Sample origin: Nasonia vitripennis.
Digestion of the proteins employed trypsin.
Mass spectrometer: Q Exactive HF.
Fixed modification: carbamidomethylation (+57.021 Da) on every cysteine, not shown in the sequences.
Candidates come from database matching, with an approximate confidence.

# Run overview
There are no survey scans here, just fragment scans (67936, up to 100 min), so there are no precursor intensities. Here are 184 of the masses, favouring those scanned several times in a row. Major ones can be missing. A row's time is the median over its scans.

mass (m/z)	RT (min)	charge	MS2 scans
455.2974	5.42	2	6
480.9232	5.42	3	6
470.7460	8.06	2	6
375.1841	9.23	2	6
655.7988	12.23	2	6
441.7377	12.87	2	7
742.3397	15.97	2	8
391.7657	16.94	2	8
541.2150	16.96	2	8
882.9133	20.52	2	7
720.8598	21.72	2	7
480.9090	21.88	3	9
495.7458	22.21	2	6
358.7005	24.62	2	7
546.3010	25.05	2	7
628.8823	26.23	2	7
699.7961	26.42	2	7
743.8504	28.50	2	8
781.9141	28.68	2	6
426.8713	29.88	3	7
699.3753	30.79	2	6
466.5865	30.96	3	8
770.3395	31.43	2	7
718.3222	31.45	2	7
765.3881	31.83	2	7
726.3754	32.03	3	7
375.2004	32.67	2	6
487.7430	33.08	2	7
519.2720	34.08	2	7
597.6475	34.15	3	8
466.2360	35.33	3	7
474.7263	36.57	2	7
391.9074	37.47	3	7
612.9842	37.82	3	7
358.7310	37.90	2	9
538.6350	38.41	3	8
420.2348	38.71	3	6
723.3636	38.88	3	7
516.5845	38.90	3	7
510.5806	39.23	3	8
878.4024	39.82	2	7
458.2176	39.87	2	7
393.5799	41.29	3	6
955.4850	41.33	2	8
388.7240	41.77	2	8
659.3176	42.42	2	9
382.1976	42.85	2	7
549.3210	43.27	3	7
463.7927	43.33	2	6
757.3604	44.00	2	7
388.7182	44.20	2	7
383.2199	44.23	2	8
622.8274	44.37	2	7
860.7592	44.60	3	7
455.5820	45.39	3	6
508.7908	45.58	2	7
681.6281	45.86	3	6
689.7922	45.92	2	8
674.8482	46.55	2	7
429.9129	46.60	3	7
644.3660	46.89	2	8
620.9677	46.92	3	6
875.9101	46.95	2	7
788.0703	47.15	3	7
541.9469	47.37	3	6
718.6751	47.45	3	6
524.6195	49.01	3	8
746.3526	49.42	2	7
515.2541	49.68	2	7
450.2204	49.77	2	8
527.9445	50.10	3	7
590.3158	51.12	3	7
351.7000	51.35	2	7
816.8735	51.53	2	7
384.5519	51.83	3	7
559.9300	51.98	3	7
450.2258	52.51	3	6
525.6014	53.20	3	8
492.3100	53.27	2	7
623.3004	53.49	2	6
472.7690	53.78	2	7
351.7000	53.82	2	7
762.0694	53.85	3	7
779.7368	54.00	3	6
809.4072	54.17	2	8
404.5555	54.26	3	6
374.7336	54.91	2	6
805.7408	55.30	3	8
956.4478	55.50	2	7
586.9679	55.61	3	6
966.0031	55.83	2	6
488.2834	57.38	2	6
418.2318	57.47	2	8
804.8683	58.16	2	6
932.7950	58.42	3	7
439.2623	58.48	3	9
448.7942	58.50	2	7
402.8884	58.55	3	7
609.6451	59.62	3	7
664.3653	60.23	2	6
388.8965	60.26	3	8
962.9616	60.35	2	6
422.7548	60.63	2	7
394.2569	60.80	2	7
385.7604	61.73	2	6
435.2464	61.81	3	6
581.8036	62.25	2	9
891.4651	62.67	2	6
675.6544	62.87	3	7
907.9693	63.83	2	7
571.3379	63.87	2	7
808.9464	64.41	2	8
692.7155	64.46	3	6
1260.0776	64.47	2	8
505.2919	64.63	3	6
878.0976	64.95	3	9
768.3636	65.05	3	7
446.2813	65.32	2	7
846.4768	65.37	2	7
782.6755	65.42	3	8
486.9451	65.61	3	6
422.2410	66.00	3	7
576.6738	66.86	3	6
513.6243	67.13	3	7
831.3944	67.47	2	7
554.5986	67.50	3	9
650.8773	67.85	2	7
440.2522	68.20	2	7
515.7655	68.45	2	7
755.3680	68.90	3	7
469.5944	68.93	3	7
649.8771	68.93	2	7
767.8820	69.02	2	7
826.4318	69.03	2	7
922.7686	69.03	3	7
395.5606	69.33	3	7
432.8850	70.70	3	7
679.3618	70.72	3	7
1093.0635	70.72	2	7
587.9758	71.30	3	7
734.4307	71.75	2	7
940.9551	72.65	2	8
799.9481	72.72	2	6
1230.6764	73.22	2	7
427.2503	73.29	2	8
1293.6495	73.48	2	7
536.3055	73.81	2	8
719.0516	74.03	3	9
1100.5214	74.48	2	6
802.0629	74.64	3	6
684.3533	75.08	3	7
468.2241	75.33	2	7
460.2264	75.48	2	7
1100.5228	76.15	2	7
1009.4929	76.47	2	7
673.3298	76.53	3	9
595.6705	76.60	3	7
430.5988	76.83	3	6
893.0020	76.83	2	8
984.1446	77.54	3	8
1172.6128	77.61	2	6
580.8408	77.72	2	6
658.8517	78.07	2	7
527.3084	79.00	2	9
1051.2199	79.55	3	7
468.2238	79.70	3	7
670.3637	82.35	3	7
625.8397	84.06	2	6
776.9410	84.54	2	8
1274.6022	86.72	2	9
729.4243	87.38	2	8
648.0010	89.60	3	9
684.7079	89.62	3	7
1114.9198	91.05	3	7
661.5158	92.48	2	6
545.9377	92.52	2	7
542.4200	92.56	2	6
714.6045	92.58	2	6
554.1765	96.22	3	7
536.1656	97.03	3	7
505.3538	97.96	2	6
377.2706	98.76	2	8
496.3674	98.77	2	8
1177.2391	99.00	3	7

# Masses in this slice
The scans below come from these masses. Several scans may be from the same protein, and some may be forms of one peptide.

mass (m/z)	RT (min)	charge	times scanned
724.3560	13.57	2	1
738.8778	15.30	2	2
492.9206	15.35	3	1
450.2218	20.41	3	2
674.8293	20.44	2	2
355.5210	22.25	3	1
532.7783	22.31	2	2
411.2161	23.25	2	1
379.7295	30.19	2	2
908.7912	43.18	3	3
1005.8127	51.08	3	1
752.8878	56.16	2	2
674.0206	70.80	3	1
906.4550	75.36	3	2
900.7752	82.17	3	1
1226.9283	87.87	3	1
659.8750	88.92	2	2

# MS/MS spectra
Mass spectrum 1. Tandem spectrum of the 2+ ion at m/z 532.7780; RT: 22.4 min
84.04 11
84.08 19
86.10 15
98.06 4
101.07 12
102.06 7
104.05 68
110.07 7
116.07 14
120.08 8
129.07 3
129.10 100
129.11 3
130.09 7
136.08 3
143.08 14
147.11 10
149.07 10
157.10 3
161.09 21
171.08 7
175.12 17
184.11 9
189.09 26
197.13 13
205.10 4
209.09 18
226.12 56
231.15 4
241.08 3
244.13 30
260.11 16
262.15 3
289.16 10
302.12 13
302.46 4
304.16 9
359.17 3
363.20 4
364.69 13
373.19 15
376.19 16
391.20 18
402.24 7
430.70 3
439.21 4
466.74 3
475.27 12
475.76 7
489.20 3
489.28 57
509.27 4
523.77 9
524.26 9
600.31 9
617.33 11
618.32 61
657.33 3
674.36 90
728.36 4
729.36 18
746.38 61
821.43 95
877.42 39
Ranked matches: {"DKFGQSIGGR": "99%"}
From: Solute carrier family 12 member 6 (A0A7M7H4X5)
Fragment matches:
84.04 11 Imm-Q-NH3
84.08 19 Imm-K-NH3
86.10 15 Imm-L/I
98.06 4 ?
101.07 12 Imm-Q
102.06 7 ?
104.05 68 ?
110.07 7 ?
116.07 14 ?
120.08 8 Imm-F
129.07 3 ?
129.10 100 ?
129.11 3 Imm-R
130.09 7 ?
136.08 3 ?
143.08 14 ?
147.11 10 ?
149.07 10 ?
157.10 3 ?
161.09 21 ?
171.08 7 ?
175.12 17 y1
184.11 9 ?
189.09 26 ?
197.13 13 ?
205.10 4 ?
209.09 18 ?
226.12 56 b2-H2O
231.15 4 ?
241.08 3 ?
244.13 30 b2
260.11 16 ?
262.15 3 ?
289.16 10 y3
302.12 13 ?
302.46 4 ?
304.16 9 ?
359.17 3 ?
363.20 4 a3
364.69 13 ?
373.19 15 b3-H2O
376.19 16 ?
391.20 18 b3
402.24 7 y4
430.70 3 ?
439.21 4 ?
466.74 3 ?
475.27 12 y9++
475.76 7 ?
489.20 3 ?
489.28 57 y5
509.27 4 ?
523.77 9 parent-H2O++
524.26 9 parent-NH3++
600.31 9 y6-NH3
617.33 11 y6
618.32 61 ?
657.33 3 y7-NH3
674.36 90 y7
728.36 4 ?
729.36 18 ?
746.38 61 ?
821.43 95 y8
877.42 39 ?
Likely interfering peptide: STMQELNSR (2+), giving b2 (189.09) | y2 (262.15) | y3 (376.19) | y5 (618.32) | y6 (746.38) | y7 (877.42)

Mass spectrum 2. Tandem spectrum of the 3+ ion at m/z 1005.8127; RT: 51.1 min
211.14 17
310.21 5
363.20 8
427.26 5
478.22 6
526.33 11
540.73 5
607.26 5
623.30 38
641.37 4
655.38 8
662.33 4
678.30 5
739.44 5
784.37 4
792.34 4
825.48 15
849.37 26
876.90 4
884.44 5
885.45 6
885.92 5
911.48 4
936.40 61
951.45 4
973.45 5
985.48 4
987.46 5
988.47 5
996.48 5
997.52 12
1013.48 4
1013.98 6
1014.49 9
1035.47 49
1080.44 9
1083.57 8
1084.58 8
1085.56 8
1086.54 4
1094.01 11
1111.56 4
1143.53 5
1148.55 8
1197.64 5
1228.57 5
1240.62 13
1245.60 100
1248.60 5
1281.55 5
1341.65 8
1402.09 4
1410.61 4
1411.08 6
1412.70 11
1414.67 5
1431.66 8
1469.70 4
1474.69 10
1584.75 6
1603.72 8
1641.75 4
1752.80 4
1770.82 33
Ranked matches: {"KGQIVEGLGDGGETAGDGEPIVSGNAEDSTR": "99%"}
From: a variant or close relative of Solute carrier family 12 member 6 (A0A7M7H4X5)
Fragment matches:
211.14 17 internal PI
310.21 5 internal PIV
363.20 8 y3
427.26 5 b4
478.22 6 y4
526.33 11 b5
540.73 5 ?
607.26 5 y5
623.30 38 y12++
641.37 4 ?
655.38 8 b6
662.33 4 b14-H2O++
678.30 5 y6
739.44 5 ?
784.37 4 b17-NH3++
792.34 4 y7
825.48 15 b8
849.37 26 y8
876.90 4 b19-H2O++
884.44 5 ?
885.45 6 ?
885.92 5 b19++
911.48 4 ?
936.40 61 y9
951.45 4 ?
973.45 5 ?
985.48 4 ?
987.46 5 ?
988.47 5 ?
996.48 5 ?
997.52 12 b10
1013.48 4 ?
1013.98 6 ?
1014.49 9 ?
1035.47 49 y10
1080.44 9 ?
1083.57 8 a12
1084.58 8 a12 isotope
1085.56 8 ?
1086.54 4 ?
1094.01 11 ?
1111.56 4 b12
1143.53 5 y24-H2O++
1148.55 8 y11
1197.64 5 ?
1228.57 5 y12-NH3
1240.62 13 b13
1245.60 100 y12
1248.60 5 ?
1281.55 5 ?
1341.65 8 b14
1402.09 4 ?
1410.61 4 ?
1411.08 6 ?
1412.70 11 b15
1414.67 5 ?
1431.66 8 y14
1469.70 4 b16
1474.69 10 ?
1584.75 6 b17
1603.72 8 y16
1641.75 4 b18
1752.80 4 b19-H2O
1770.82 33 b19

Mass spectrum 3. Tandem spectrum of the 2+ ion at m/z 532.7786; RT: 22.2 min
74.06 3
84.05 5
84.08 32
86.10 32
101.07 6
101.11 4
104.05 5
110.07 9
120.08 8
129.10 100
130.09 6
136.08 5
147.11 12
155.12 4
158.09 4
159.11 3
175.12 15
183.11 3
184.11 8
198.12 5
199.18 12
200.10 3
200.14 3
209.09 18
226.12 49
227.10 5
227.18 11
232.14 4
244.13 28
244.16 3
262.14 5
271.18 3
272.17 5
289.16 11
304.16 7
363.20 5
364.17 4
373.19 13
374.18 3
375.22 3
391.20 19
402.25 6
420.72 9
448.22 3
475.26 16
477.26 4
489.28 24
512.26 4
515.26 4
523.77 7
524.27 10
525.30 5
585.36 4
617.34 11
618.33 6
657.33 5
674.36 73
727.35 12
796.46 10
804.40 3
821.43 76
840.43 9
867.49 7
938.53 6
Same precursor as scan 1 and at about the same time. The peaks in common include that scan's y1, y3, y4, y5, y6, y7, y8 and y9++.
Ranked matches: {"DKFGQSIGGR": "99%"}
From: Solute carrier family 12 member 6 (A0A7M7H4X5)
Fragment matches:
74.06 3 ?
84.05 5 Imm-Q-NH3
84.08 32 Imm-K-NH3
86.10 32 Imm-L/I
101.07 6 Imm-Q
101.11 4 Imm-K
104.05 5 ?
110.07 9 ?
120.08 8 Imm-F
129.10 100 ?
130.09 6 ?
136.08 5 ?
147.11 12 ?
155.12 4 ?
158.09 4 y1-NH3
159.11 3 ?
175.12 15 y1
183.11 3 ?
184.11 8 ?
198.12 5 ?
199.18 12 ?
200.10 3 ?
200.14 3 ?
209.09 18 ?
226.12 49 b2-H2O
227.10 5 b2-NH3
227.18 11 ?
232.14 4 y2
244.13 28 b2
244.16 3 ?
262.14 5 ?
271.18 3 ?
272.17 5 ?
289.16 11 y3
304.16 7 ?
363.20 5 a3
364.17 4 ?
373.19 13 b3-H2O
374.18 3 ?
375.22 3 ?
391.20 19 b3
402.25 6 y4
420.72 9 ?
448.22 3 b4
475.26 16 y9++
477.26 4 ?
489.28 24 y5
512.26 4 ?
515.26 4 ?
523.77 7 parent-H2O++
524.27 10 parent-NH3++
525.30 5 ?
585.36 4 ?
617.34 11 y6
618.33 6 ?
657.33 5 y7-NH3
674.36 73 y7
727.35 12 ?
796.46 10 ?
804.40 3 y8-NH3
821.43 76 y8
840.43 9 ?
867.49 7 ?
938.53 6 ?

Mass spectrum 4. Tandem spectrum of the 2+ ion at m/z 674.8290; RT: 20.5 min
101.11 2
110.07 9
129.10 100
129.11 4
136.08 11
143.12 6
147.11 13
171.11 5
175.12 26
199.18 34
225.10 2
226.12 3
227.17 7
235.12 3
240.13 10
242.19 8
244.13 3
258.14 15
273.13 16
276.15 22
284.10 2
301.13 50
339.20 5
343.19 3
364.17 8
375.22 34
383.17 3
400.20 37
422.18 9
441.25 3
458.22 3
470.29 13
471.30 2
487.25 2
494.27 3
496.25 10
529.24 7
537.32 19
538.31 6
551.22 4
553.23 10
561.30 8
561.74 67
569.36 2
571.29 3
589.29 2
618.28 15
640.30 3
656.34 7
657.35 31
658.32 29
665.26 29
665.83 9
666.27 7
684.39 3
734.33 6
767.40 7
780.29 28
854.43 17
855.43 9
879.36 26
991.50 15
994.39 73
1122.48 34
Ranked matches: {"LLKDVDNESCR": "99%"}
From: Solute carrier family 12 member 6 (A0A7M7H4X5)
Fragment matches:
101.11 2 Imm-K
110.07 9 ?
129.10 100 ?
129.11 4 Imm-R
136.08 11 ?
143.12 6 ?
147.11 13 ?
171.11 5 ?
175.12 26 y1
199.18 34 a2
225.10 2 ?
226.12 3 ?
227.17 7 b2
235.12 3 ?
240.13 10 ?
242.19 8 internal LK
244.13 3 internal KD
258.14 15 ?
273.13 16 ?
276.15 22 ?
284.10 2 ?
301.13 50 ?
339.20 5 ?
343.19 3 internal KDV
364.17 8 ?
375.22 34 ?
383.17 3 ?
400.20 37 ?
422.18 9 y3
441.25 3 ?
458.22 3 internal KDVD
470.29 13 b4
471.30 2 ?
487.25 2 ?
494.27 3 ?
496.25 10 ?
529.24 7 ?
537.32 19 ?
538.31 6 ?
551.22 4 y4
553.23 10 y9-NH3++
561.30 8 ?
561.74 67 y9++
569.36 2 b5
571.29 3 ?
589.29 2 ?
618.28 15 y10++
640.30 3 ?
656.34 7 ?
657.35 31 ?
658.32 29 ?
665.26 29 y5
665.83 9 parent-H2O++
666.27 7 ?
684.39 3 b6
734.33 6 ?
767.40 7 ?
780.29 28 y6
854.43 17 ?
855.43 9 ?
879.36 26 y7
991.50 15 ?
994.39 73 y8
1122.48 34 y9

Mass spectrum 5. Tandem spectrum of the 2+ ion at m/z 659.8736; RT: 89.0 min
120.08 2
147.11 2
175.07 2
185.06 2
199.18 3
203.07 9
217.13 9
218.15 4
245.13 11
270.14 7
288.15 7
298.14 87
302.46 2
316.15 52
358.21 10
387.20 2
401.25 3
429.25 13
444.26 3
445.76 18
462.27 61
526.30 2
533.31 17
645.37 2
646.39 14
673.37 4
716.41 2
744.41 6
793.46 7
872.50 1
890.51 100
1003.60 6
Ranked matches: {"DSIIPFLAPFAK": "99%"}
From: Solute carrier family 12 member 6 (A0A7M7H4X5)
Fragment matches:
120.08 2 Imm-F
147.11 2 y1
175.07 2 a2
185.06 2 b2-H2O
199.18 3 ?
203.07 9 b2
217.13 9 internal PF-CO
218.15 4 y2
245.13 11 internal PF
270.14 7 ?
288.15 7 a3
298.14 87 b3-H2O
302.46 2 ?
316.15 52 b3
358.21 10 internal IPF
387.20 2 internal APFA
401.25 3 ?
429.25 13 internal PFLA
444.26 3 y4-H2O
445.76 18 y8++
462.27 61 y4
526.30 2 internal PFLAP
533.31 17 y5
645.37 2 ?
646.39 14 y6
673.37 4 internal PFLAPF
716.41 2 ?
744.41 6 ?
793.46 7 y7
872.50 1 ?
890.51 100 y8
1003.60 6 y9

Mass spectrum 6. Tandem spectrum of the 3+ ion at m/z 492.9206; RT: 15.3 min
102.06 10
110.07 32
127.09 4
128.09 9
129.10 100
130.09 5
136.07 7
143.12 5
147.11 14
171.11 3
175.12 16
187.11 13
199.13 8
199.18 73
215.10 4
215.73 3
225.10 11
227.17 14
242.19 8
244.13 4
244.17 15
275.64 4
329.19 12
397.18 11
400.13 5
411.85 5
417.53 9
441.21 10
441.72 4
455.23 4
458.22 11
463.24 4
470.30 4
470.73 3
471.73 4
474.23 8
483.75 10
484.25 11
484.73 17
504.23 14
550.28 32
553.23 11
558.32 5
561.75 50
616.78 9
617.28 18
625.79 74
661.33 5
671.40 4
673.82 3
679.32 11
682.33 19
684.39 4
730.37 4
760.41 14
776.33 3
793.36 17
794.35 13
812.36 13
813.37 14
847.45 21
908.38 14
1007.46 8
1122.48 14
Relative to scan 4, this peptide measures about 128.10 Da heavier. The peaks in common include that scan's b2, b4 and b6. Shifted by that mass: that scan's y3 to 550.28 (y4 here), y4 to 679.32 (y5 here), y5 to 793.36 (y6 here), y6 to 908.38 (y7 here), y7 to 1007.46 (y8 here).
Ranked matches: {"LLKDVDNESCRK": "99%"}
From: Solute carrier family 12 member 6 (A0A7M7H4X5)
Fragment matches:
102.06 10 Imm-E
110.07 32 ?
127.09 4 ?
128.09 9 ?
129.10 100 y1-H2O
130.09 5 y1-NH3
136.07 7 ?
143.12 5 ?
147.11 14 y1
171.11 3 ?
175.12 16 ?
187.11 13 internal DV-CO
199.13 8 ?
199.18 73 a2
215.10 4 internal DV
215.73 3 ?
225.10 11 ?
227.17 14 b2
242.19 8 internal LK
244.13 4 internal KD
244.17 15 ?
275.64 4 y4++
329.19 12 ?
397.18 11 y6++
400.13 5 ?
411.85 5 ?
417.53 9 y10+++
441.21 10 ?
441.72 4 ?
455.23 4 y11+++
458.22 11 internal KDVD
463.24 4 y3
470.30 4 b4
470.73 3 ?
471.73 4 ?
474.23 8 ?
483.75 10 ?
484.25 11 ?
484.73 17 ?
504.23 14 y8++
550.28 32 y4
553.23 11 y9-NH3++
558.32 5 ?
561.75 50 y9++
616.78 9 y10-H2O++
617.28 18 y10-NH3++
625.79 74 y10++
661.33 5 ?
671.40 4 ?
673.82 3 y11-NH3++
679.32 11 y5
682.33 19 y11++
684.39 4 b6
730.37 4 ?
760.41 14 ?
776.33 3 y6-NH3
793.36 17 y6
794.35 13 ?
812.36 13 ?
813.37 14 ?
847.45 21 ?
908.38 14 y7
1007.46 8 y8
1122.48 14 y9

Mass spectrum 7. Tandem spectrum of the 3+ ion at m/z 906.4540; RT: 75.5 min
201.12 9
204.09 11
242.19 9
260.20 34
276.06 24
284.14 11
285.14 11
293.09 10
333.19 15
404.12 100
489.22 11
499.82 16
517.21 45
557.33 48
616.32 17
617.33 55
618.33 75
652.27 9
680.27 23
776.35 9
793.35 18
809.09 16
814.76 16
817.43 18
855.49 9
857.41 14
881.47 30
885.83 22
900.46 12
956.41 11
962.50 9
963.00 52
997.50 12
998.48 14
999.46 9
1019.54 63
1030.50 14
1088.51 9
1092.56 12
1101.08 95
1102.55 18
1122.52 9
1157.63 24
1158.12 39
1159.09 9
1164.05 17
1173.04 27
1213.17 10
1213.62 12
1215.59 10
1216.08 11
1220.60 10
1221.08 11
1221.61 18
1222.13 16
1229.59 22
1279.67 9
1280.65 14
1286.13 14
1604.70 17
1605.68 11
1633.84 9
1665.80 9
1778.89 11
Ranked matches: {"CDQLYLYKEEFDDRPTVATLLK": "99%"}
From: Solute carrier family 12 member 6 (A0A7M7H4X5)
Fragment matches:
201.12 9 internal TV
204.09 11 ?
242.19 9 y2-H2O
260.20 34 y2
276.06 24 b2
284.14 11 ?
285.14 11 ?
293.09 10 ?
333.19 15 ?
404.12 100 b3
489.22 11 ?
499.82 16 y9++
517.21 45 b4
557.33 48 y10++
616.32 17 ?
617.33 55 ?
618.33 75 ?
652.27 9 a5
680.27 23 b5
776.35 9 ?
793.35 18 b6
809.09 16 ?
814.76 16 y20+++
817.43 18 y14++
855.49 9 ?
857.41 14 ?
881.47 30 y15++
885.83 22 ?
900.46 12 parent-H2O+++
956.41 11 b7
962.50 9 ?
963.00 52 y16++
997.50 12 ?
998.48 14 ?
999.46 9 ?
1019.54 63 y17++
1030.50 14 ?
1088.51 9 ?
1092.56 12 y18-NH3++
1101.08 95 y18++
1102.55 18 ?
1122.52 9 b18++
1157.63 24 ?
1158.12 39 ?
1159.09 9 ?
1164.05 17 b19-H2O++
1173.04 27 b19++
1213.17 10 ?
1213.62 12 ?
1215.59 10 ?
1216.08 11 ?
1220.60 10 ?
1221.08 11 b20-NH3++
1221.61 18 ?
1222.13 16 ?
1229.59 22 b20++
1279.67 9 ?
1280.65 14 ?
1286.13 14 b21++
1604.70 17 b12
1605.68 11 ?
1633.84 9 y14
1665.80 9 ?
1778.89 11 ?

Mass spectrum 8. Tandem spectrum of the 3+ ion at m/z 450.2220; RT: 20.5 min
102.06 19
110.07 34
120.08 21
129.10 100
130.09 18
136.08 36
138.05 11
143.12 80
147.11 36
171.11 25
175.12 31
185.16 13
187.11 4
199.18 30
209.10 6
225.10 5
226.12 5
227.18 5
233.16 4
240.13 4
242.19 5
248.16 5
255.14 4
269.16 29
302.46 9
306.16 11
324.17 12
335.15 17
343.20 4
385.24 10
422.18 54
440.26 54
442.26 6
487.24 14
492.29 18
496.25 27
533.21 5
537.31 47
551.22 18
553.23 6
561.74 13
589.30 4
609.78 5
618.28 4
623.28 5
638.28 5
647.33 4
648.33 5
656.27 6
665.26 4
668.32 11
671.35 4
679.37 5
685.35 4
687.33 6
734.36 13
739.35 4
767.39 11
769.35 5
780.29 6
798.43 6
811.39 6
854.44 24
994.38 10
Same neutral mass as scan 4, in a different charge state and at about the same time. Recurring here: that scan's y1, y3, y4, y5, y6, y8, y9++ and y10++.
Ranked matches: {"LLKDVDNESCR": "99%"}
From: Solute carrier family 12 member 6 (A0A7M7H4X5)
Fragment matches:
102.06 19 Imm-E
110.07 34 ?
120.08 21 ?
129.10 100 ?
130.09 18 ?
136.08 36 ?
138.05 11 ?
143.12 80 ?
147.11 36 ?
171.11 25 ?
175.12 31 y1
185.16 13 ?
187.11 4 ?
199.18 30 a2
209.10 6 ?
225.10 5 ?
226.12 5 ?
227.18 5 b2
233.16 4 ?
240.13 4 ?
242.19 5 ?
248.16 5 ?
255.14 4 ?
269.16 29 ?
302.46 9 ?
306.16 11 ?
324.17 12 ?
335.15 17 y2
343.20 4 ?
385.24 10 ?
422.18 54 y3
440.26 54 ?
442.26 6 ?
487.24 14 ?
492.29 18 ?
496.25 27 ?
533.21 5 y4-H2O
537.31 47 ?
551.22 18 y4
553.23 6 y9-NH3++
561.74 13 y9++
589.30 4 ?
609.78 5 y10-NH3++
618.28 4 y10++
623.28 5 ?
638.28 5 ?
647.33 4 ?
648.33 5 ?
656.27 6 ?
665.26 4 y5
668.32 11 ?
671.35 4 ?
679.37 5 ?
685.35 4 ?
687.33 6 ?
734.36 13 ?
739.35 4 ?
767.39 11 ?
769.35 5 ?
780.29 6 y6
798.43 6 b7
811.39 6 ?
854.44 24 ?
994.38 10 y8
Likely interfering peptide: AVSVHSTEPPAPR (3+), giving b2 (171.11) | y4 (440.26) | y5 (537.31) | b8 (811.39) | y8 (854.44)

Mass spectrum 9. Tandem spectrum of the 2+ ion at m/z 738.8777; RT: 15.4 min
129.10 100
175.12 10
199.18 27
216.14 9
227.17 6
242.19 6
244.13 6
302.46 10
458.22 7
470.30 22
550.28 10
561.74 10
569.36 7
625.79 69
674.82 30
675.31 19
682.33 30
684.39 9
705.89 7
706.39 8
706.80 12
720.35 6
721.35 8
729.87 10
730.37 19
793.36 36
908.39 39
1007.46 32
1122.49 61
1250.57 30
Same neutral mass as scan 6, in a different charge state and at about the same time. Shared peaks include scan 6's y4, y6, y7, y8, y9, y9++, y10++ and y11++.
Ranked matches: {"LLKDVDNESCRK": "99%"}
From: Solute carrier family 12 member 6 (A0A7M7H4X5)
Fragment matches:
129.10 100 y1-H2O
175.12 10 ?
199.18 27 a2
216.14 9 ?
227.17 6 b2
242.19 6 internal LK
244.13 6 internal KD
302.46 10 ?
458.22 7 internal KDVD
470.30 22 b4
550.28 10 y4
561.74 10 y9++
569.36 7 b5
625.79 69 y10++
674.82 30 ?
675.31 19 ?
682.33 30 y11++
684.39 9 b6
705.89 7 ?
706.39 8 ?
706.80 12 ?
720.35 6 ?
721.35 8 ?
729.87 10 parent-H2O++
730.37 19 parent-NH3++
793.36 36 y6
908.39 39 y7
1007.46 32 y8
1122.49 61 y9
1250.57 30 y10

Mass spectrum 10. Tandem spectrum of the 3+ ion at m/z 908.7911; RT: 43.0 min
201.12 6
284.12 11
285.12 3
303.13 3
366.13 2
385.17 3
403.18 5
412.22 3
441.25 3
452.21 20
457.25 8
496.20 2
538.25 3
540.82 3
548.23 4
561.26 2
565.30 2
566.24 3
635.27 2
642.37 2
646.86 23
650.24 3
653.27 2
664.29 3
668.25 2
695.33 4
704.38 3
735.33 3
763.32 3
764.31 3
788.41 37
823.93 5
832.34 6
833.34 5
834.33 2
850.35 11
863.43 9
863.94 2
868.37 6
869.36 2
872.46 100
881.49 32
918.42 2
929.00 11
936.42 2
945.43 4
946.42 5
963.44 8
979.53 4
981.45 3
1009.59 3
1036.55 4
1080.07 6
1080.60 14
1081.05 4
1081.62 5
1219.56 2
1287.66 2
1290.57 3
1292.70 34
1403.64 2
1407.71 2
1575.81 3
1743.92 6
Ranked matches: {"SLSDYSNTIPAPADPDAKPAAGKPGGAR": "99%"}
From: Solute carrier family 12 member 6 (A0A7M7H4X5)
Fragment matches:
201.12 6 b2
284.12 11 internal PAD
285.12 3 internal SNT-H2O
303.13 3 internal SNT
366.13 2 internal SDY
385.17 3 b4-H2O
403.18 5 b4
412.22 3 internal PDAK
441.25 3 y10++
452.21 20 internal PAPAD
457.25 8 y5
496.20 2 internal PADPD
538.25 3 ?
540.82 3 y12++
548.23 4 b5-H2O
561.26 2 ?
565.30 2 ?
566.24 3 ?
635.27 2 b6-H2O
642.37 2 y7
646.86 23 y14++
650.24 3 ?
653.27 2 b6
664.29 3 ?
668.25 2 ?
695.33 4 ?
704.38 3 ?
735.33 3 ?
763.32 3 ?
764.31 3 ?
788.41 37 y17++
823.93 5 y18++
832.34 6 ?
833.34 5 ?
834.33 2 ?
850.35 11 b8-H2O
863.43 9 ?
863.94 2 y19-NH3++
868.37 6 b8
869.36 2 ?
872.46 100 y19++
881.49 32 y10
918.42 2 ?
929.00 11 y20++
936.42 2 ?
945.43 4 ?
946.42 5 ?
963.44 8 b9-H2O
979.53 4 y21++
981.45 3 b9
1009.59 3 y11
1036.55 4 y22++
1080.07 6 y23++
1080.60 14 ?
1081.05 4 ?
1081.62 5 ?
1219.56 2 ?
1287.66 2 ?
1290.57 3 ?
1292.70 34 y14
1403.64 2 ?
1407.71 2 y15
1575.81 3 y17
1743.92 6 y19

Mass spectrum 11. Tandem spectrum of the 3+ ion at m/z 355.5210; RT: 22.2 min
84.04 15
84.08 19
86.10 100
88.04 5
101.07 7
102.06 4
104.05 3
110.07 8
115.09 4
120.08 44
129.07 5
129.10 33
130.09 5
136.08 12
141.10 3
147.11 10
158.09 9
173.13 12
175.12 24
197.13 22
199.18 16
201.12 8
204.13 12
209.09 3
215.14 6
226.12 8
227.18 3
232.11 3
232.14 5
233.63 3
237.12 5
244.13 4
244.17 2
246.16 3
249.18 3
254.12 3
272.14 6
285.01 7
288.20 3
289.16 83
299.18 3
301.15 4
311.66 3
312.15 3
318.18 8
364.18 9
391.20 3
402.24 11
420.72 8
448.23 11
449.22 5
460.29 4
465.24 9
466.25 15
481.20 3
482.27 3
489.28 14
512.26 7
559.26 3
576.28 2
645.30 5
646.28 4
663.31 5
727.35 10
Same neutral mass as scan 1, at another charge and at about the same time. Shared peaks include scan 1's b2, b3, y1, y3, y4 and y5.
Ranked matches: {"DKFGQSIGGR": "98%"}
From: Solute carrier family 12 member 6 (A0A7M7H4X5)
Fragment matches:
84.04 15 Imm-Q-NH3
84.08 19 Imm-K-NH3
86.10 100 Imm-L/I
88.04 5 a1
101.07 7 Imm-Q
102.06 4 ?
104.05 3 ?
110.07 8 ?
115.09 4 ?
120.08 44 Imm-F
129.07 5 ?
129.10 33 ?
130.09 5 ?
136.08 12 ?
141.10 3 ?
147.11 10 ?
158.09 9 y1-NH3
173.13 12 internal SI-CO
175.12 24 y1
197.13 22 ?
199.18 16 ?
201.12 8 internal SI
204.13 12 ?
209.09 3 ?
215.14 6 ?
226.12 8 b2-H2O
227.18 3 ?
232.11 3 ?
232.14 5 y2
233.63 3 ?
237.12 5 ?
244.13 4 b2
244.17 2 ?
246.16 3 ?
249.18 3 ?
254.12 3 ?
272.14 6 y3-NH3
285.01 7 ?
288.20 3 ?
289.16 83 y3
299.18 3 ?
301.15 4 ?
311.66 3 ?
312.15 3 ?
318.18 8 ?
364.18 9 ?
391.20 3 b3
402.24 11 y4
420.72 8 ?
448.23 11 ?
449.22 5 ?
460.29 4 ?
465.24 9 ?
466.25 15 ?
481.20 3 ?
482.27 3 ?
489.28 14 y5
512.26 7 ?
559.26 3 b5-NH3
576.28 2 b5
645.30 5 b6-H2O
646.28 4 b6-NH3
663.31 5 b6
727.35 10 ?

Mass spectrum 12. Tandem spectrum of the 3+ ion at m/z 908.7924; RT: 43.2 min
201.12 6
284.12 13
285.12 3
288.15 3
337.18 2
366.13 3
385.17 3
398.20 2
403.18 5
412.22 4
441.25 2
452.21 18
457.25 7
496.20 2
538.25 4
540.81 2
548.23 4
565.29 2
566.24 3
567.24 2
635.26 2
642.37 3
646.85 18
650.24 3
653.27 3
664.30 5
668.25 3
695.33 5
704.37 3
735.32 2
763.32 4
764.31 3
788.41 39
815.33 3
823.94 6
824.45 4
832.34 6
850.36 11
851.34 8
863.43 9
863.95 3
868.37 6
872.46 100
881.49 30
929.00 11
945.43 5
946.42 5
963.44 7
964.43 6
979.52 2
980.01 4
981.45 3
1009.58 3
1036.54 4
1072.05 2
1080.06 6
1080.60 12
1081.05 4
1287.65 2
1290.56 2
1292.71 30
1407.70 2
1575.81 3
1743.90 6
Same precursor as scan 10 and at about the same time. The peaks in common include scan 10's y17++, y18++, y19, y19++, y20++, y21++, y22++ and y23++.
Ranked matches: {"SLSDYSNTIPAPADPDAKPAAGKPGGAR": "99%"}
From: Solute carrier family 12 member 6 (A0A7M7H4X5)
Fragment matches:
201.12 6 b2
284.12 13 internal PAD
285.12 3 ?
288.15 3 b3
337.18 2 internal PAPA
366.13 3 internal SDY
385.17 3 b4-H2O
398.20 2 ?
403.18 5 b4
412.22 4 internal PDAK
441.25 2 y10++
452.21 18 internal PAPAD
457.25 7 y5
496.20 2 internal PADPD
538.25 4 a5
540.81 2 y12++
548.23 4 b5-H2O
565.29 2 ?
566.24 3 b5
567.24 2 internal PADPDA
635.26 2 b6-H2O
642.37 3 y7
646.85 18 y14++
650.24 3 ?
653.27 3 b6
664.30 5 ?
668.25 3 ?
695.33 5 ?
704.37 3 y15++
735.32 2 ?
763.32 4 ?
764.31 3 ?
788.41 39 y17++
815.33 3 ?
823.94 6 y18++
824.45 4 ?
832.34 6 ?
850.36 11 b8-H2O
851.34 8 b8-NH3
863.43 9 ?
863.95 3 y19-NH3++
868.37 6 b8
872.46 100 y19++
881.49 30 y10
929.00 11 y20++
945.43 5 ?
946.42 5 ?
963.44 7 b9-H2O
964.43 6 b9-NH3
979.52 2 y21++
980.01 4 y21++ isotope
981.45 3 b9
1009.58 3 y11
1036.54 4 y22++
1072.05 2 ?
1080.06 6 y23++
1080.60 12 ?
1081.05 4 ?
1287.65 2 ?
1290.56 2 ?
1292.71 30 y14
1407.70 2 ?
1575.81 3 y17
1743.90 6 y19

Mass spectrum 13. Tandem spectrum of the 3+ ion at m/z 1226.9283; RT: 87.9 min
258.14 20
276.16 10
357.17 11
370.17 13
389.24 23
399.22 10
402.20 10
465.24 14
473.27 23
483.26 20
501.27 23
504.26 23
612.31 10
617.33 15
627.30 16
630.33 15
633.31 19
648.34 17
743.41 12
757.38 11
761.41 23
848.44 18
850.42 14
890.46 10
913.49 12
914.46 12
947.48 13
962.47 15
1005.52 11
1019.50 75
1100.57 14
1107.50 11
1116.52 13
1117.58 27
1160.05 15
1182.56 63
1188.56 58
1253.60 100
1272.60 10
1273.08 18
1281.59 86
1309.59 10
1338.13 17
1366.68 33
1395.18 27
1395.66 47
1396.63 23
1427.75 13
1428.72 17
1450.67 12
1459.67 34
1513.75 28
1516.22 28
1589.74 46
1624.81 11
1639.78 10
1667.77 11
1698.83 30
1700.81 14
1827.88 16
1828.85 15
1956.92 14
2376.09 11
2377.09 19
Ranked matches: {"GLSSGVFLENIWGSFQEEGQFIAYGNSKEDIEK": "99%"}
From: Solute carrier family 12 member 6 (A0A7M7H4X5)
Fragment matches:
258.14 20 b3
276.16 10 y2
357.17 11 internal LEN
370.17 13 ?
389.24 23 y3
399.22 10 ?
402.20 10 b5
465.24 14 ?
473.27 23 a6
483.26 20 b6-H2O
501.27 23 b6
504.26 23 y4
612.31 10 ?
617.33 15 ?
627.30 16 y11++
630.33 15 b7-H2O
633.31 19 y5
648.34 17 b7
743.41 12 b8-H2O
757.38 11 y13++
761.41 23 b8
848.44 18 y7
850.42 14 ?
890.46 10 b9
913.49 12 ?
914.46 12 ?
947.48 13 ?
962.47 15 y8
1005.52 11 ?
1019.50 75 y9
1100.57 14 b11-NH3
1107.50 11 ?
1116.52 13 y19++
1117.58 27 b11
1160.05 15 y20++
1182.56 63 y10
1188.56 58 y21++
1253.60 100 y11
1272.60 10 y22-H2O++
1273.08 18 y22-NH3++
1281.59 86 y22++
1309.59 10 ?
1338.13 17 y23++
1366.68 33 y12
1395.18 27 y24++
1395.66 47 ?
1396.63 23 ?
1427.75 13 ?
1428.72 17 ?
1450.67 12 y25-H2O++
1459.67 34 y25++
1513.75 28 y13
1516.22 28 y26++
1589.74 46 y27++
1624.81 11 y14-NH3
1639.78 10 ?
1667.77 11 ?
1698.83 30 y15
1700.81 14 ?
1827.88 16 y16
1828.85 15 ?
1956.92 14 y17
2376.09 11 y21
2377.09 19 y21 isotope

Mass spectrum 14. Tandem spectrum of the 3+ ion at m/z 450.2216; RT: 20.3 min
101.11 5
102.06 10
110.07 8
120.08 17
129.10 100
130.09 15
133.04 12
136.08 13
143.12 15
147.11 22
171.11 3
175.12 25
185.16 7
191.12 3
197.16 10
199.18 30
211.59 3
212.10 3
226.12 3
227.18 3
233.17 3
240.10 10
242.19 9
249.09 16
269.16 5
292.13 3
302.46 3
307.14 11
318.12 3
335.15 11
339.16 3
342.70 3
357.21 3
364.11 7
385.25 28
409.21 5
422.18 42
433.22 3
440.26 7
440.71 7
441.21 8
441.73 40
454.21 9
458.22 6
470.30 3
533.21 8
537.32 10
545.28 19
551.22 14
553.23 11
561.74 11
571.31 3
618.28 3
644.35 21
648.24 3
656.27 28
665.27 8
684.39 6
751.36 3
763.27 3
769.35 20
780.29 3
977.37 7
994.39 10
The same neutral mass as scan 4, at another charge and at about the same time. Recurring here: that scan's y1, y3, y4, y5, y6, y8, y9++ and y10++.
Ranked matches: {"LLKDVDNESCR": "99%"}
From: Solute carrier family 12 member 6 (A0A7M7H4X5)
Fragment matches:
101.11 5 Imm-K
102.06 10 Imm-E
110.07 8 ?
120.08 17 ?
129.10 100 ?
130.09 15 ?
133.04 12 Imm-C(cam)
136.08 13 ?
143.12 15 ?
147.11 22 ?
171.11 3 ?
175.12 25 y1
185.16 7 ?
191.12 3 ?
197.16 10 ?
199.18 30 a2
211.59 3 y3++
212.10 3 ?
226.12 3 ?
227.18 3 b2
233.17 3 ?
240.10 10 ?
242.19 9 ?
249.09 16 ?
269.16 5 ?
292.13 3 ?
302.46 3 ?
307.14 11 ?
318.12 3 y2-NH3
335.15 11 y2
339.16 3 ?
342.70 3 b6++
357.21 3 internal LKD
364.11 7 ?
385.25 28 ?
409.21 5 ?
422.18 42 y3
433.22 3 ?
440.26 7 ?
440.71 7 ?
441.21 8 ?
441.73 40 ?
454.21 9 ?
458.22 6 internal KDVD
470.30 3 b4
533.21 8 y4-H2O
537.32 10 ?
545.28 19 ?
551.22 14 y4
553.23 11 y9-NH3++
561.74 11 y9++
571.31 3 ?
618.28 3 y10++
644.35 21 ?
648.24 3 y5-NH3
656.27 28 ?
665.27 8 y5
684.39 6 b6
751.36 3 ?
763.27 3 y6-NH3
769.35 20 ?
780.29 3 y6
977.37 7 y8-NH3
994.39 10 y8

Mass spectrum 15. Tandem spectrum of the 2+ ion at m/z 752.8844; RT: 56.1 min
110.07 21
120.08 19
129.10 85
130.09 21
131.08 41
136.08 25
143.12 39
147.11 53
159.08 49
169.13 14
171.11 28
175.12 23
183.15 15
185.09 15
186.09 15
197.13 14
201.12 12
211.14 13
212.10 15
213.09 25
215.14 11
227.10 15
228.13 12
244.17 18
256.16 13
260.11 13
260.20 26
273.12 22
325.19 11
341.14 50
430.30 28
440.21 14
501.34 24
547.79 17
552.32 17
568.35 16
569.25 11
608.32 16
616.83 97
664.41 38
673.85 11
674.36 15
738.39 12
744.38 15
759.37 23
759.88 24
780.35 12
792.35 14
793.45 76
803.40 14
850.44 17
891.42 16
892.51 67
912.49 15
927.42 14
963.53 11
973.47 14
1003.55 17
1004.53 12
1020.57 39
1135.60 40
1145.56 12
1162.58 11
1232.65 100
Ranked matches: {"SANPDQVEYAGLIK": "99%"}
From: Cold shock domain-containing protein E1 (100123206, A0A7M7QS03)
Fragment matches:
110.07 21 ?
120.08 19 ?
129.10 85 y1-H2O
130.09 21 y1-NH3
131.08 41 a2
136.08 25 Imm-Y
143.12 39 internal GL-CO
147.11 53 y1
159.08 49 b2
169.13 14 ?
171.11 28 internal GL
175.12 23 ?
183.15 15 ?
185.09 15 internal PD-CO
186.09 15 internal AN
197.13 14 ?
201.12 12 ?
211.14 13 ?
212.10 15 internal NP
213.09 25 internal PD
215.14 11 ?
227.10 15 ?
228.13 12 internal QV
244.17 18 ?
256.16 13 ?
260.11 13 ?
260.20 26 y2
273.12 22 b3
325.19 11 ?
341.14 50 internal PDQ
430.30 28 y4
440.21 14 internal PDQV
501.34 24 y5
547.79 17 ?
552.32 17 ?
568.35 16 ?
569.25 11 internal PDQVE
608.32 16 ?
616.83 97 y11++
664.41 38 y6
673.85 11 y12++
674.36 15 ?
738.39 12 ?
744.38 15 parent-NH3++
759.37 23 ?
759.88 24 ?
780.35 12 ?
792.35 14 ?
793.45 76 y7
803.40 14 ?
850.44 17 ?
891.42 16 ?
892.51 67 y8
912.49 15 ?
927.42 14 ?
963.53 11 ?
973.47 14 ?
1003.55 17 y9-NH3
1004.53 12 ?
1020.57 39 y9
1135.60 40 y10
1145.56 12 ?
1162.58 11 ?
1232.65 100 y11

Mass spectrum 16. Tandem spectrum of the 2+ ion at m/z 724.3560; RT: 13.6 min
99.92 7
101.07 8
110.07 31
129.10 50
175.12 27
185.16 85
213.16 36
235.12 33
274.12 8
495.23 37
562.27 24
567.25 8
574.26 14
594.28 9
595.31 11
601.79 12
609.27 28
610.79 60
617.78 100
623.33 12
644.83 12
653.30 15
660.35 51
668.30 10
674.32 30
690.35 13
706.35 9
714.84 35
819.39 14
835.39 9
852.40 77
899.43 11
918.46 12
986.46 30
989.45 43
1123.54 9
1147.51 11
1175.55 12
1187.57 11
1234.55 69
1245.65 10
Ranked matches: {"VISGTHQANNSYR with an M+1 precursor": "99%"}
From: Cold shock domain-containing protein E1 (100123206, A0A7M7QS03)
Fragment matches:
99.92 7 ?
101.07 8 Imm-Q
110.07 31 Imm-H
129.10 50 ?
175.12 27 y1
185.16 85 a2
213.16 36 b2
235.12 33 ?
274.12 8 ?
495.23 37 y8++
562.27 24 ?
567.25 8 ?
574.26 14 y10++
594.28 9 ?
595.31 11 b6
601.79 12 ?
609.27 28 y11-NH3++
610.79 60 ?
617.78 100 y11++
623.33 12 ?
644.83 12 ?
653.30 15 y5
660.35 51 ?
668.30 10 ?
674.32 30 y12++
690.35 13 ?
706.35 9 b7-NH3
714.84 35 parent-H2O++
819.39 14 ?
835.39 9 ?
852.40 77 y7
899.43 11 ?
918.46 12 ?
986.46 30 ?
989.45 43 y8
1123.54 9 ?
1147.51 11 y10
1175.55 12 ?
1187.57 11 ?
1234.55 69 y11
1245.65 10 ?

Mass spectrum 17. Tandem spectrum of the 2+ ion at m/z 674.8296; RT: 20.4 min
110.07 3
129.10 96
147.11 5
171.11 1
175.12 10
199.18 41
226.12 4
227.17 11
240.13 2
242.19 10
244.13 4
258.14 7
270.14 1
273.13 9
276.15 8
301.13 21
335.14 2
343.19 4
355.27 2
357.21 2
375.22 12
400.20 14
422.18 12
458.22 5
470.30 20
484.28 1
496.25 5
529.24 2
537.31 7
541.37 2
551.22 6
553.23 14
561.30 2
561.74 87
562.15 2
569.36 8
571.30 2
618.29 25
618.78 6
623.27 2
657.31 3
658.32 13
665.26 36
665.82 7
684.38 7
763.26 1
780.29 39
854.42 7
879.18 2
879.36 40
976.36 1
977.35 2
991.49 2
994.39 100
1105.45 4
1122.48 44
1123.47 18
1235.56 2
The same neutral mass as scan 8, in a different charge state and at about the same time. Recurring here: scan 8's y2, y3, y4, y5, y6, y8, y9++ and y10++.
Ranked matches: {"LLKDVDNESCR": "99%"}
From: Solute carrier family 12 member 6 (A0A7M7H4X5)
Fragment matches:
110.07 3 ?
129.10 96 ?
147.11 5 ?
171.11 1 ?
175.12 10 y1
199.18 41 a2
226.12 4 ?
227.17 11 b2
240.13 2 ?
242.19 10 internal LK
244.13 4 internal KD
258.14 7 ?
270.14 1 ?
273.13 9 ?
276.15 8 ?
301.13 21 ?
335.14 2 y2
343.19 4 internal KDV
355.27 2 b3
357.21 2 internal LKD
375.22 12 ?
400.20 14 ?
422.18 12 y3
458.22 5 ?
470.30 20 b4
484.28 1 ?
496.25 5 ?
529.24 2 ?
537.31 7 ?
541.37 2 a5
551.22 6 y4
553.23 14 y9-NH3++
561.30 2 ?
561.74 87 y9++
562.15 2 ?
569.36 8 b5
571.30 2 ?
618.29 25 y10++
618.78 6 ?
623.27 2 ?
657.31 3 ?
658.32 13 ?
665.26 36 y5
665.82 7 parent-H2O++
684.38 7 b6
763.26 1 y6-NH3
780.29 39 y6
854.42 7 ?
879.18 2 ?
879.36 40 y7
976.36 1 ?
977.35 2 y8-NH3
991.49 2 ?
994.39 100 y8
1105.45 4 y9-NH3
1122.48 44 y9
1123.47 18 ?
1235.56 2 y10

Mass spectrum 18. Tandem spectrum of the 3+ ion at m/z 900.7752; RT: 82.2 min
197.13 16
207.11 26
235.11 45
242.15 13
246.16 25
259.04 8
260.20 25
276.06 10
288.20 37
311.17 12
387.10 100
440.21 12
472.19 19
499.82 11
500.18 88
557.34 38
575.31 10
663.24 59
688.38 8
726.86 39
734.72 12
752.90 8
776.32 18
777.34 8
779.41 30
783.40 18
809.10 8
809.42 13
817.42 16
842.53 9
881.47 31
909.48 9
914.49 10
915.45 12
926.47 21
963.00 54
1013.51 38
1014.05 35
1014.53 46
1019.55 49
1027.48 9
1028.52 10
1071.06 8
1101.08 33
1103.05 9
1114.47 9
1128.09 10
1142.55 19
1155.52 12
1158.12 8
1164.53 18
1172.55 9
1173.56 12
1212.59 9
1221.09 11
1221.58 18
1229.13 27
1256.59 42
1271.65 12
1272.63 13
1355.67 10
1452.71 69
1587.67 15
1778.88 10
Compared with scan 7, the neutral mass is about 17.04 Da lighter. Recurring here: scan 7's y2, y9++, y10++, y14++, y15++, y16++, y17++ and y18++. Moved by the same mass: scan 7's b3 to 387.10, b4 to 500.18, b5 to 663.24, b6 to 776.32, b12 to 1587.67.
Ranked matches: {"CDQ[Ammonia-loss]LYLYKEEFDDRPTVATLLK": "75%"}
From: Solute carrier family 12 member 6 (A0A7M7H4X5), if the peptide is right
Fragment matches:
197.13 16 ?
207.11 26 ?
235.11 45 ?
242.15 13 ?
246.16 25 ?
259.04 8 ?
260.20 25 y2
276.06 10 b2
288.20 37 ?
311.17 12 ?
387.10 100 b3
440.21 12 internal YLY
472.19 19 a4
499.82 11 y9++
500.18 88 b4
557.34 38 y10++
575.31 10 ?
663.24 59 b5
688.38 8 y12++
726.86 39 ?
734.72 12 ?
752.90 8 y13++
776.32 18 b6
777.34 8 ?
779.41 30 ?
783.40 18 ?
809.10 8 ?
809.42 13 ?
817.42 16 y14++
842.53 9 y8
881.47 31 y15++
909.48 9 ?
914.49 10 ?
915.45 12 ?
926.47 21 ?
963.00 54 y16++
1013.51 38 ?
1014.05 35 ?
1014.53 46 ?
1019.55 49 y17++
1027.48 9 ?
1028.52 10 ?
1071.06 8 ?
1101.08 33 y18++
1103.05 9 ?
1114.47 9 ?
1128.09 10 ?
1142.55 19 ?
1155.52 12 b19-H2O++
1158.12 8 ?
1164.53 18 b19++
1172.55 9 ?
1173.56 12 ?
1212.59 9 ?
1221.09 11 ?
1221.58 18 ?
1229.13 27 ?
1256.59 42 ?
1271.65 12 ?
1272.63 13 ?
1355.67 10 ?
1452.71 69 ?
1587.67 15 b12
1778.88 10 ?

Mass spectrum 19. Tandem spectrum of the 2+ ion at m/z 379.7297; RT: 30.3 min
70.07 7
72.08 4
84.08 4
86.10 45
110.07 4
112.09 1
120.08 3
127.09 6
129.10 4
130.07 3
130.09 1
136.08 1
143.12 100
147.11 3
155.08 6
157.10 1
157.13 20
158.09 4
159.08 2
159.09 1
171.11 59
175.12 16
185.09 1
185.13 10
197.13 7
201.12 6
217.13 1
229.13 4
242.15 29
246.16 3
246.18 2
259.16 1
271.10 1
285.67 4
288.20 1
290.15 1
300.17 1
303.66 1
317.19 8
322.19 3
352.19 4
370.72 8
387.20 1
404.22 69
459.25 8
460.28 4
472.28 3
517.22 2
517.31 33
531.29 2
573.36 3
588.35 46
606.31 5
Ranked matches: {"GLALSAAR": "99%"}
From: Solute carrier family 12 member 6 (A0A7M7H4X5)
Fragment matches:
70.07 7 ?
72.08 4 ?
84.08 4 ?
86.10 45 Imm-L/I
110.07 4 ?
112.09 1 Imm-R-NH3
120.08 3 ?
127.09 6 ?
129.10 4 ?
130.07 3 ?
130.09 1 ?
136.08 1 ?
143.12 100 a2
147.11 3 ?
155.08 6 ?
157.10 1 ?
157.13 20 internal LA-CO
158.09 4 y1-NH3
159.08 2 internal SA
159.09 1 ?
171.11 59 b2
175.12 16 y1
185.09 1 ?
185.13 10 internal LA
197.13 7 ?
201.12 6 internal LS
217.13 1 ?
229.13 4 y2-NH3
242.15 29 b3
246.16 3 y2
246.18 2 ?
259.16 1 y5++
271.10 1 ?
285.67 4 y6-H2O++
288.20 1 ?
290.15 1 ?
300.17 1 y3-NH3
303.66 1 ?
317.19 8 y3
322.19 3 ?
352.19 4 ?
370.72 8 parent-H2O++
387.20 1 y4-NH3
404.22 69 y4
459.25 8 ?
460.28 4 ?
472.28 3 ?
517.22 2 ?
517.31 33 y5
531.29 2 ?
573.36 3 ?
588.35 46 y6
606.31 5 ?

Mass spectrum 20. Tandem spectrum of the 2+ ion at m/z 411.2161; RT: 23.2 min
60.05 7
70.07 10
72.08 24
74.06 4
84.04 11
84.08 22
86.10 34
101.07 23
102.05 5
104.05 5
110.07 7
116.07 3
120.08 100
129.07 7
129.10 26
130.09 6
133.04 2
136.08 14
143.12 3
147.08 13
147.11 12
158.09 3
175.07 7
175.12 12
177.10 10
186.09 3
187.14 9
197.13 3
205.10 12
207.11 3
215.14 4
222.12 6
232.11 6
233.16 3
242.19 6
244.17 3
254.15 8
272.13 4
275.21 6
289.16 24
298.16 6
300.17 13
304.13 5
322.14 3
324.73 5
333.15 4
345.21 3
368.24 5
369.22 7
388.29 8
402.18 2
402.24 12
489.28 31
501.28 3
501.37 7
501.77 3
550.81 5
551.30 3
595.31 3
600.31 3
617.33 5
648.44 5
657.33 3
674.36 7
Against scan 11, the neutral mass is about 243.12 Da lighter. The peaks in common include scan 11's y1, y3, y4 and y5. Moved by the same mass: scan 11's b5 to 333.15 (b3 here).
Ranked matches: {"FGQSIGGR": "99%"}
From: Solute carrier family 12 member 6 (A0A7M7H4X5)
Fragment matches:
60.05 7 Imm-S
70.07 10 ?
72.08 24 ?
74.06 4 ?
84.04 11 Imm-Q-NH3
84.08 22 ?
86.10 34 Imm-L/I
101.07 23 Imm-Q
102.05 5 ?
104.05 5 ?
110.07 7 ?
116.07 3 ?
120.08 100 Imm-F
129.07 7 ?
129.10 26 ?
130.09 6 ?
133.04 2 ?
136.08 14 ?
143.12 3 ?
147.08 13 ?
147.11 12 ?
158.09 3 y1-NH3
175.07 7 ?
175.12 12 y1
177.10 10 a2
186.09 3 internal GQ
187.14 9 ?
197.13 3 ?
205.10 12 b2
207.11 3 ?
215.14 4 ?
222.12 6 ?
232.11 6 ?
233.16 3 ?
242.19 6 ?
244.17 3 ?
254.15 8 ?
272.13 4 y3-NH3
275.21 6 ?
289.16 24 y3
298.16 6 ?
300.17 13 y6-H2O++
304.13 5 ?
322.14 3 ?
324.73 5 ?
333.15 4 b3
345.21 3 ?
368.24 5 ?
369.22 7 ?
388.29 8 ?
402.18 2 ?
402.24 12 y4
489.28 31 y5
501.28 3 ?
501.37 7 ?
501.77 3 ?
550.81 5 ?
551.30 3 ?
595.31 3 ?
600.31 3 y6-NH3
617.33 5 y6
648.44 5 ?
657.33 3 y7-NH3
674.36 7 y7

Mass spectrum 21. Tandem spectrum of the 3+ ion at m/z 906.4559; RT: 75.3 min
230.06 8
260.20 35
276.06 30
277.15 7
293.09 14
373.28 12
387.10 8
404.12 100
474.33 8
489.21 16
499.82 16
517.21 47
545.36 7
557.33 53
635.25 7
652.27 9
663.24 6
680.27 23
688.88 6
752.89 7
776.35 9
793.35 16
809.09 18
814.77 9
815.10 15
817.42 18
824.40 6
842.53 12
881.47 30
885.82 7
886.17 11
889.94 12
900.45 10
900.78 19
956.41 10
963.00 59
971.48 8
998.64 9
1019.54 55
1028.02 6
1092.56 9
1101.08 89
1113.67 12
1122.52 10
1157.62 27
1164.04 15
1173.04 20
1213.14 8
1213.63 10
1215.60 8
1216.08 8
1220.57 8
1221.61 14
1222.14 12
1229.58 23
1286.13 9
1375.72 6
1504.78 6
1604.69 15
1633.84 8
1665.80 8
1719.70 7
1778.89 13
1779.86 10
Same precursor as scan 7 and at about the same time. The peaks in common include that scan's y10++, y14, y14++, y15++, y16++, y17++, y18++ and y20+++.
Ranked matches: {"CDQLYLYKEEFDDRPTVATLLK": "99%"}
From: Solute carrier family 12 member 6 (A0A7M7H4X5)
Fragment matches:
230.06 8 ?
260.20 35 y2
276.06 30 b2
277.15 7 internal LY
293.09 14 ?
373.28 12 y3
387.10 8 b3-NH3
404.12 100 b3
474.33 8 y4
489.21 16 a4
499.82 16 y9++
517.21 47 b4
545.36 7 y5
557.33 53 y10++
635.25 7 ?
652.27 9 a5
663.24 6 b5-NH3
680.27 23 b5
688.88 6 ?
752.89 7 y13++
776.35 9 ?
793.35 16 b6
809.09 18 ?
814.77 9 y20+++
815.10 15 y20+++ isotope
817.42 18 y14++
824.40 6 ?
842.53 12 y8
881.47 30 y15++
885.82 7 ?
886.17 11 ?
889.94 12 ?
900.45 10 parent-H2O+++
900.78 19 parent-NH3+++
956.41 10 b7
963.00 59 y16++
971.48 8 ?
998.64 9 y9
1019.54 55 y17++
1028.02 6 ?
1092.56 9 y18-NH3++
1101.08 89 y18++
1113.67 12 y10
1122.52 10 b18++
1157.62 27 y19++
1164.04 15 b19-H2O++
1173.04 20 b19++
1213.14 8 y20-NH3++
1213.63 10 ?
1215.60 8 ?
1216.08 8 ?
1220.57 8 b20-H2O++
1221.61 14 ?
1222.14 12 ?
1229.58 23 b20++
1286.13 9 b21++
1375.72 6 ?
1504.78 6 y13
1604.69 15 b12
1633.84 8 y14
1665.80 8 ?
1719.70 7 b13
1778.89 13 ?
1779.86 10 ?

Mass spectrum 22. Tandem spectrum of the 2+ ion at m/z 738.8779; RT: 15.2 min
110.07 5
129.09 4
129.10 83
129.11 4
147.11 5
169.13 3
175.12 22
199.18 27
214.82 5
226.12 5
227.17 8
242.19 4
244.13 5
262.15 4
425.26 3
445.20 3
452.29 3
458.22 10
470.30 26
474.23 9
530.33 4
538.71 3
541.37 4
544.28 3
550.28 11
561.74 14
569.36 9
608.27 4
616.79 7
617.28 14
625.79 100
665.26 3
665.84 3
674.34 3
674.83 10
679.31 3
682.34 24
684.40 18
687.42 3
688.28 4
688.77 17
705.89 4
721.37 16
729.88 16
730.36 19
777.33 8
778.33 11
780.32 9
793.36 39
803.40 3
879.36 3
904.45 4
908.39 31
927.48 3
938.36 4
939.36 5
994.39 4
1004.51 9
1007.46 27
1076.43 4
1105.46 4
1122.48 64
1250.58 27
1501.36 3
Same precursor as scan 9 and at about the same time. Shared peaks include that scan's y6, y7, y8, y9, y9++, y10, y10++ and y11++.
Ranked matches: {"LLKDVDNESCRK": "99%"}
From: Solute carrier family 12 member 6 (A0A7M7H4X5)
Fragment matches:
110.07 5 ?
129.09 4 ?
129.10 83 y1-H2O
129.11 4 Imm-R
147.11 5 y1
169.13 3 ?
175.12 22 ?
199.18 27 a2
214.82 5 ?
226.12 5 ?
227.17 8 b2
242.19 4 internal LK
244.13 5 internal KD
262.15 4 ?
425.26 3 ?
445.20 3 ?
452.29 3 b4-H2O
458.22 10 internal KDVD
470.30 26 b4
474.23 9 ?
530.33 4 ?
538.71 3 ?
541.37 4 a5
544.28 3 ?
550.28 11 y4
561.74 14 y9++
569.36 9 b5
608.27 4 ?
616.79 7 y10-H2O++
617.28 14 y10-NH3++
625.79 100 y10++
665.26 3 ?
665.84 3 ?
674.34 3 ?
674.83 10 ?
679.31 3 y5
682.34 24 y11++
684.40 18 b6
687.42 3 ?
688.28 4 ?
688.77 17 ?
705.89 4 ?
721.37 16 ?
729.88 16 parent-H2O++
730.36 19 parent-NH3++
777.33 8 ?
778.33 11 ?
780.32 9 ?
793.36 39 y6
803.40 3 ?
879.36 3 ?
904.45 4 ?
908.39 31 y7
927.48 3 b8
938.36 4 ?
939.36 5 ?
994.39 4 ?
1004.51 9 ?
1007.46 27 y8
1076.43 4 ?
1105.46 4 y9-NH3
1122.48 64 y9
1250.58 27 y10
1501.36 3 ?

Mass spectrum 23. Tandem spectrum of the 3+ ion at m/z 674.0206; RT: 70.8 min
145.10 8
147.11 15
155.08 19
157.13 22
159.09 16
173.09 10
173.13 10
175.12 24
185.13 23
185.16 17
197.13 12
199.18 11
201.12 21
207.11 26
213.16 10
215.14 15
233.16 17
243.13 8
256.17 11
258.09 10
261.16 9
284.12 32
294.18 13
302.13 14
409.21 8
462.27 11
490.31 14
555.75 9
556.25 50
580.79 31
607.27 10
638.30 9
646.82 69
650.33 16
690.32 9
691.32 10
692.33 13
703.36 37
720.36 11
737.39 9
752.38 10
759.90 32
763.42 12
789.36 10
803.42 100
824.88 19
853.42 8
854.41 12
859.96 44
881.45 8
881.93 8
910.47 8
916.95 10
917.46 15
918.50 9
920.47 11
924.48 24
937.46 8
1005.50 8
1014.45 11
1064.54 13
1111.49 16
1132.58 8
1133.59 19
Ranked matches: {"ATEISLLPESFEVSGERR": "90%"}
From: Cold shock domain-containing protein E1 (100123206, A0A7M7QS03)
Fragment matches:
145.10 8 a2
147.11 15 ?
155.08 19 b2-H2O
157.13 22 ?
159.09 16 ?
173.09 10 b2
173.13 10 ?
175.12 24 y1
185.13 23 ?
185.16 17 ?
197.13 12 ?
199.18 11 ?
201.12 21 ?
207.11 26 ?
213.16 10 ?
215.14 15 ?
233.16 17 ?
243.13 8 ?
256.17 11 ?
258.09 10 ?
261.16 9 ?
284.12 32 b3-H2O
294.18 13 ?
302.13 14 b3
409.21 8 ?
462.27 11 ?
490.31 14 ?
555.75 9 ?
556.25 50 ?
580.79 31 ?
607.27 10 ?
638.30 9 y11-NH3++
646.82 69 y11++
650.33 16 ?
690.32 9 ?
691.32 10 ?
692.33 13 ?
703.36 37 y12++
720.36 11 ?
737.39 9 ?
752.38 10 ?
759.90 32 y13++
763.42 12 ?
789.36 10 ?
803.42 100 y14++
824.88 19 ?
853.42 8 ?
854.41 12 ?
859.96 44 y15++
881.45 8 ?
881.93 8 ?
910.47 8 ?
916.95 10 ?
917.46 15 ?
918.50 9 ?
920.47 11 ?
924.48 24 y16++
937.46 8 ?
1005.50 8 ?
1014.45 11 ?
1064.54 13 ?
1111.49 16 ?
1132.58 8 ?
1133.59 19 ?

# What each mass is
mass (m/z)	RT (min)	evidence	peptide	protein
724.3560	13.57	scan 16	VISGTHQANNSYR with an M+1 precursor	Cold shock domain-containing protein E1 (A0A7M7QS03)
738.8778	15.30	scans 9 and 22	LLKDVDNESCRK	Solute carrier family 12 member 6 (A0A7M7H4X5)
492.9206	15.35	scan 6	LLKDVDNESCRK	Solute carrier family 12 member 6 (A0A7M7H4X5)
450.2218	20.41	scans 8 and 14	LLKDVDNESCR	Solute carrier family 12 member 6 (A0A7M7H4X5)
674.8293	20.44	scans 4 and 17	LLKDVDNESCR	Solute carrier family 12 member 6 (A0A7M7H4X5)
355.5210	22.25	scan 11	DKFGQSIGGR	Solute carrier family 12 member 6 (A0A7M7H4X5)
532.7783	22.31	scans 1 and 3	DKFGQSIGGR	Solute carrier family 12 member 6 (A0A7M7H4X5)
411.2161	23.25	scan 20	FGQSIGGR	Solute carrier family 12 member 6 (A0A7M7H4X5)
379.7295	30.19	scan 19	GLALSAAR	Solute carrier family 12 member 6 (A0A7M7H4X5)
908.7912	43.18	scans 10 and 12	SLSDYSNTIPAPADPDAKPAAGKPGGAR	Solute carrier family 12 member 6 (A0A7M7H4X5)
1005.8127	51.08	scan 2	KGQIVEGLGDGGETAGDGEPIVSGNAEDSTR	a variant or close relative of Solute carrier family 12 member 6 (A0A7M7H4X5)
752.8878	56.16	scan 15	SANPDQVEYAGLIK	Cold shock domain-containing protein E1 (A0A7M7QS03)
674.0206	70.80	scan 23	ATEISLLPESFEVSGERR	Cold shock domain-containing protein E1 (A0A7M7QS03)
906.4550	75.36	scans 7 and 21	CDQLYLYKEEFDDRPTVATLLK	Solute carrier family 12 member 6 (A0A7M7H4X5)
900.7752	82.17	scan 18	CDQ[Ammonia-loss]LYLYKEEFDDRPTVATLLK (uncertain)	Solute carrier family 12 member 6 (A0A7M7H4X5), if the peptide is right
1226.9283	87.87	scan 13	GLSSGVFLENIWGSFQEEGQFIAYGNSKEDIEK	Solute carrier family 12 member 6 (A0A7M7H4X5)
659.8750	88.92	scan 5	DSIIPFLAPFAK	Solute carrier family 12 member 6 (A0A7M7H4X5)

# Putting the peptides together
- Scans 1, 2, 3, 4, 5, 6, 7, 8, 9, 10, 11, 12, 13, 14, 17, 19, 20, 21 and 22: 10 peptides of Solute carrier family 12 member 6 (A0A7M7H4X5) or of its close relatives. Scan 18 may belong here too.
- Scans 15, 16 and 23: 3 peptides of Cold shock domain-containing protein E1 (100123206, A0A7M7QS03). These scans cover residues 34-46, 423-440 and 707-720 of its 893 residues.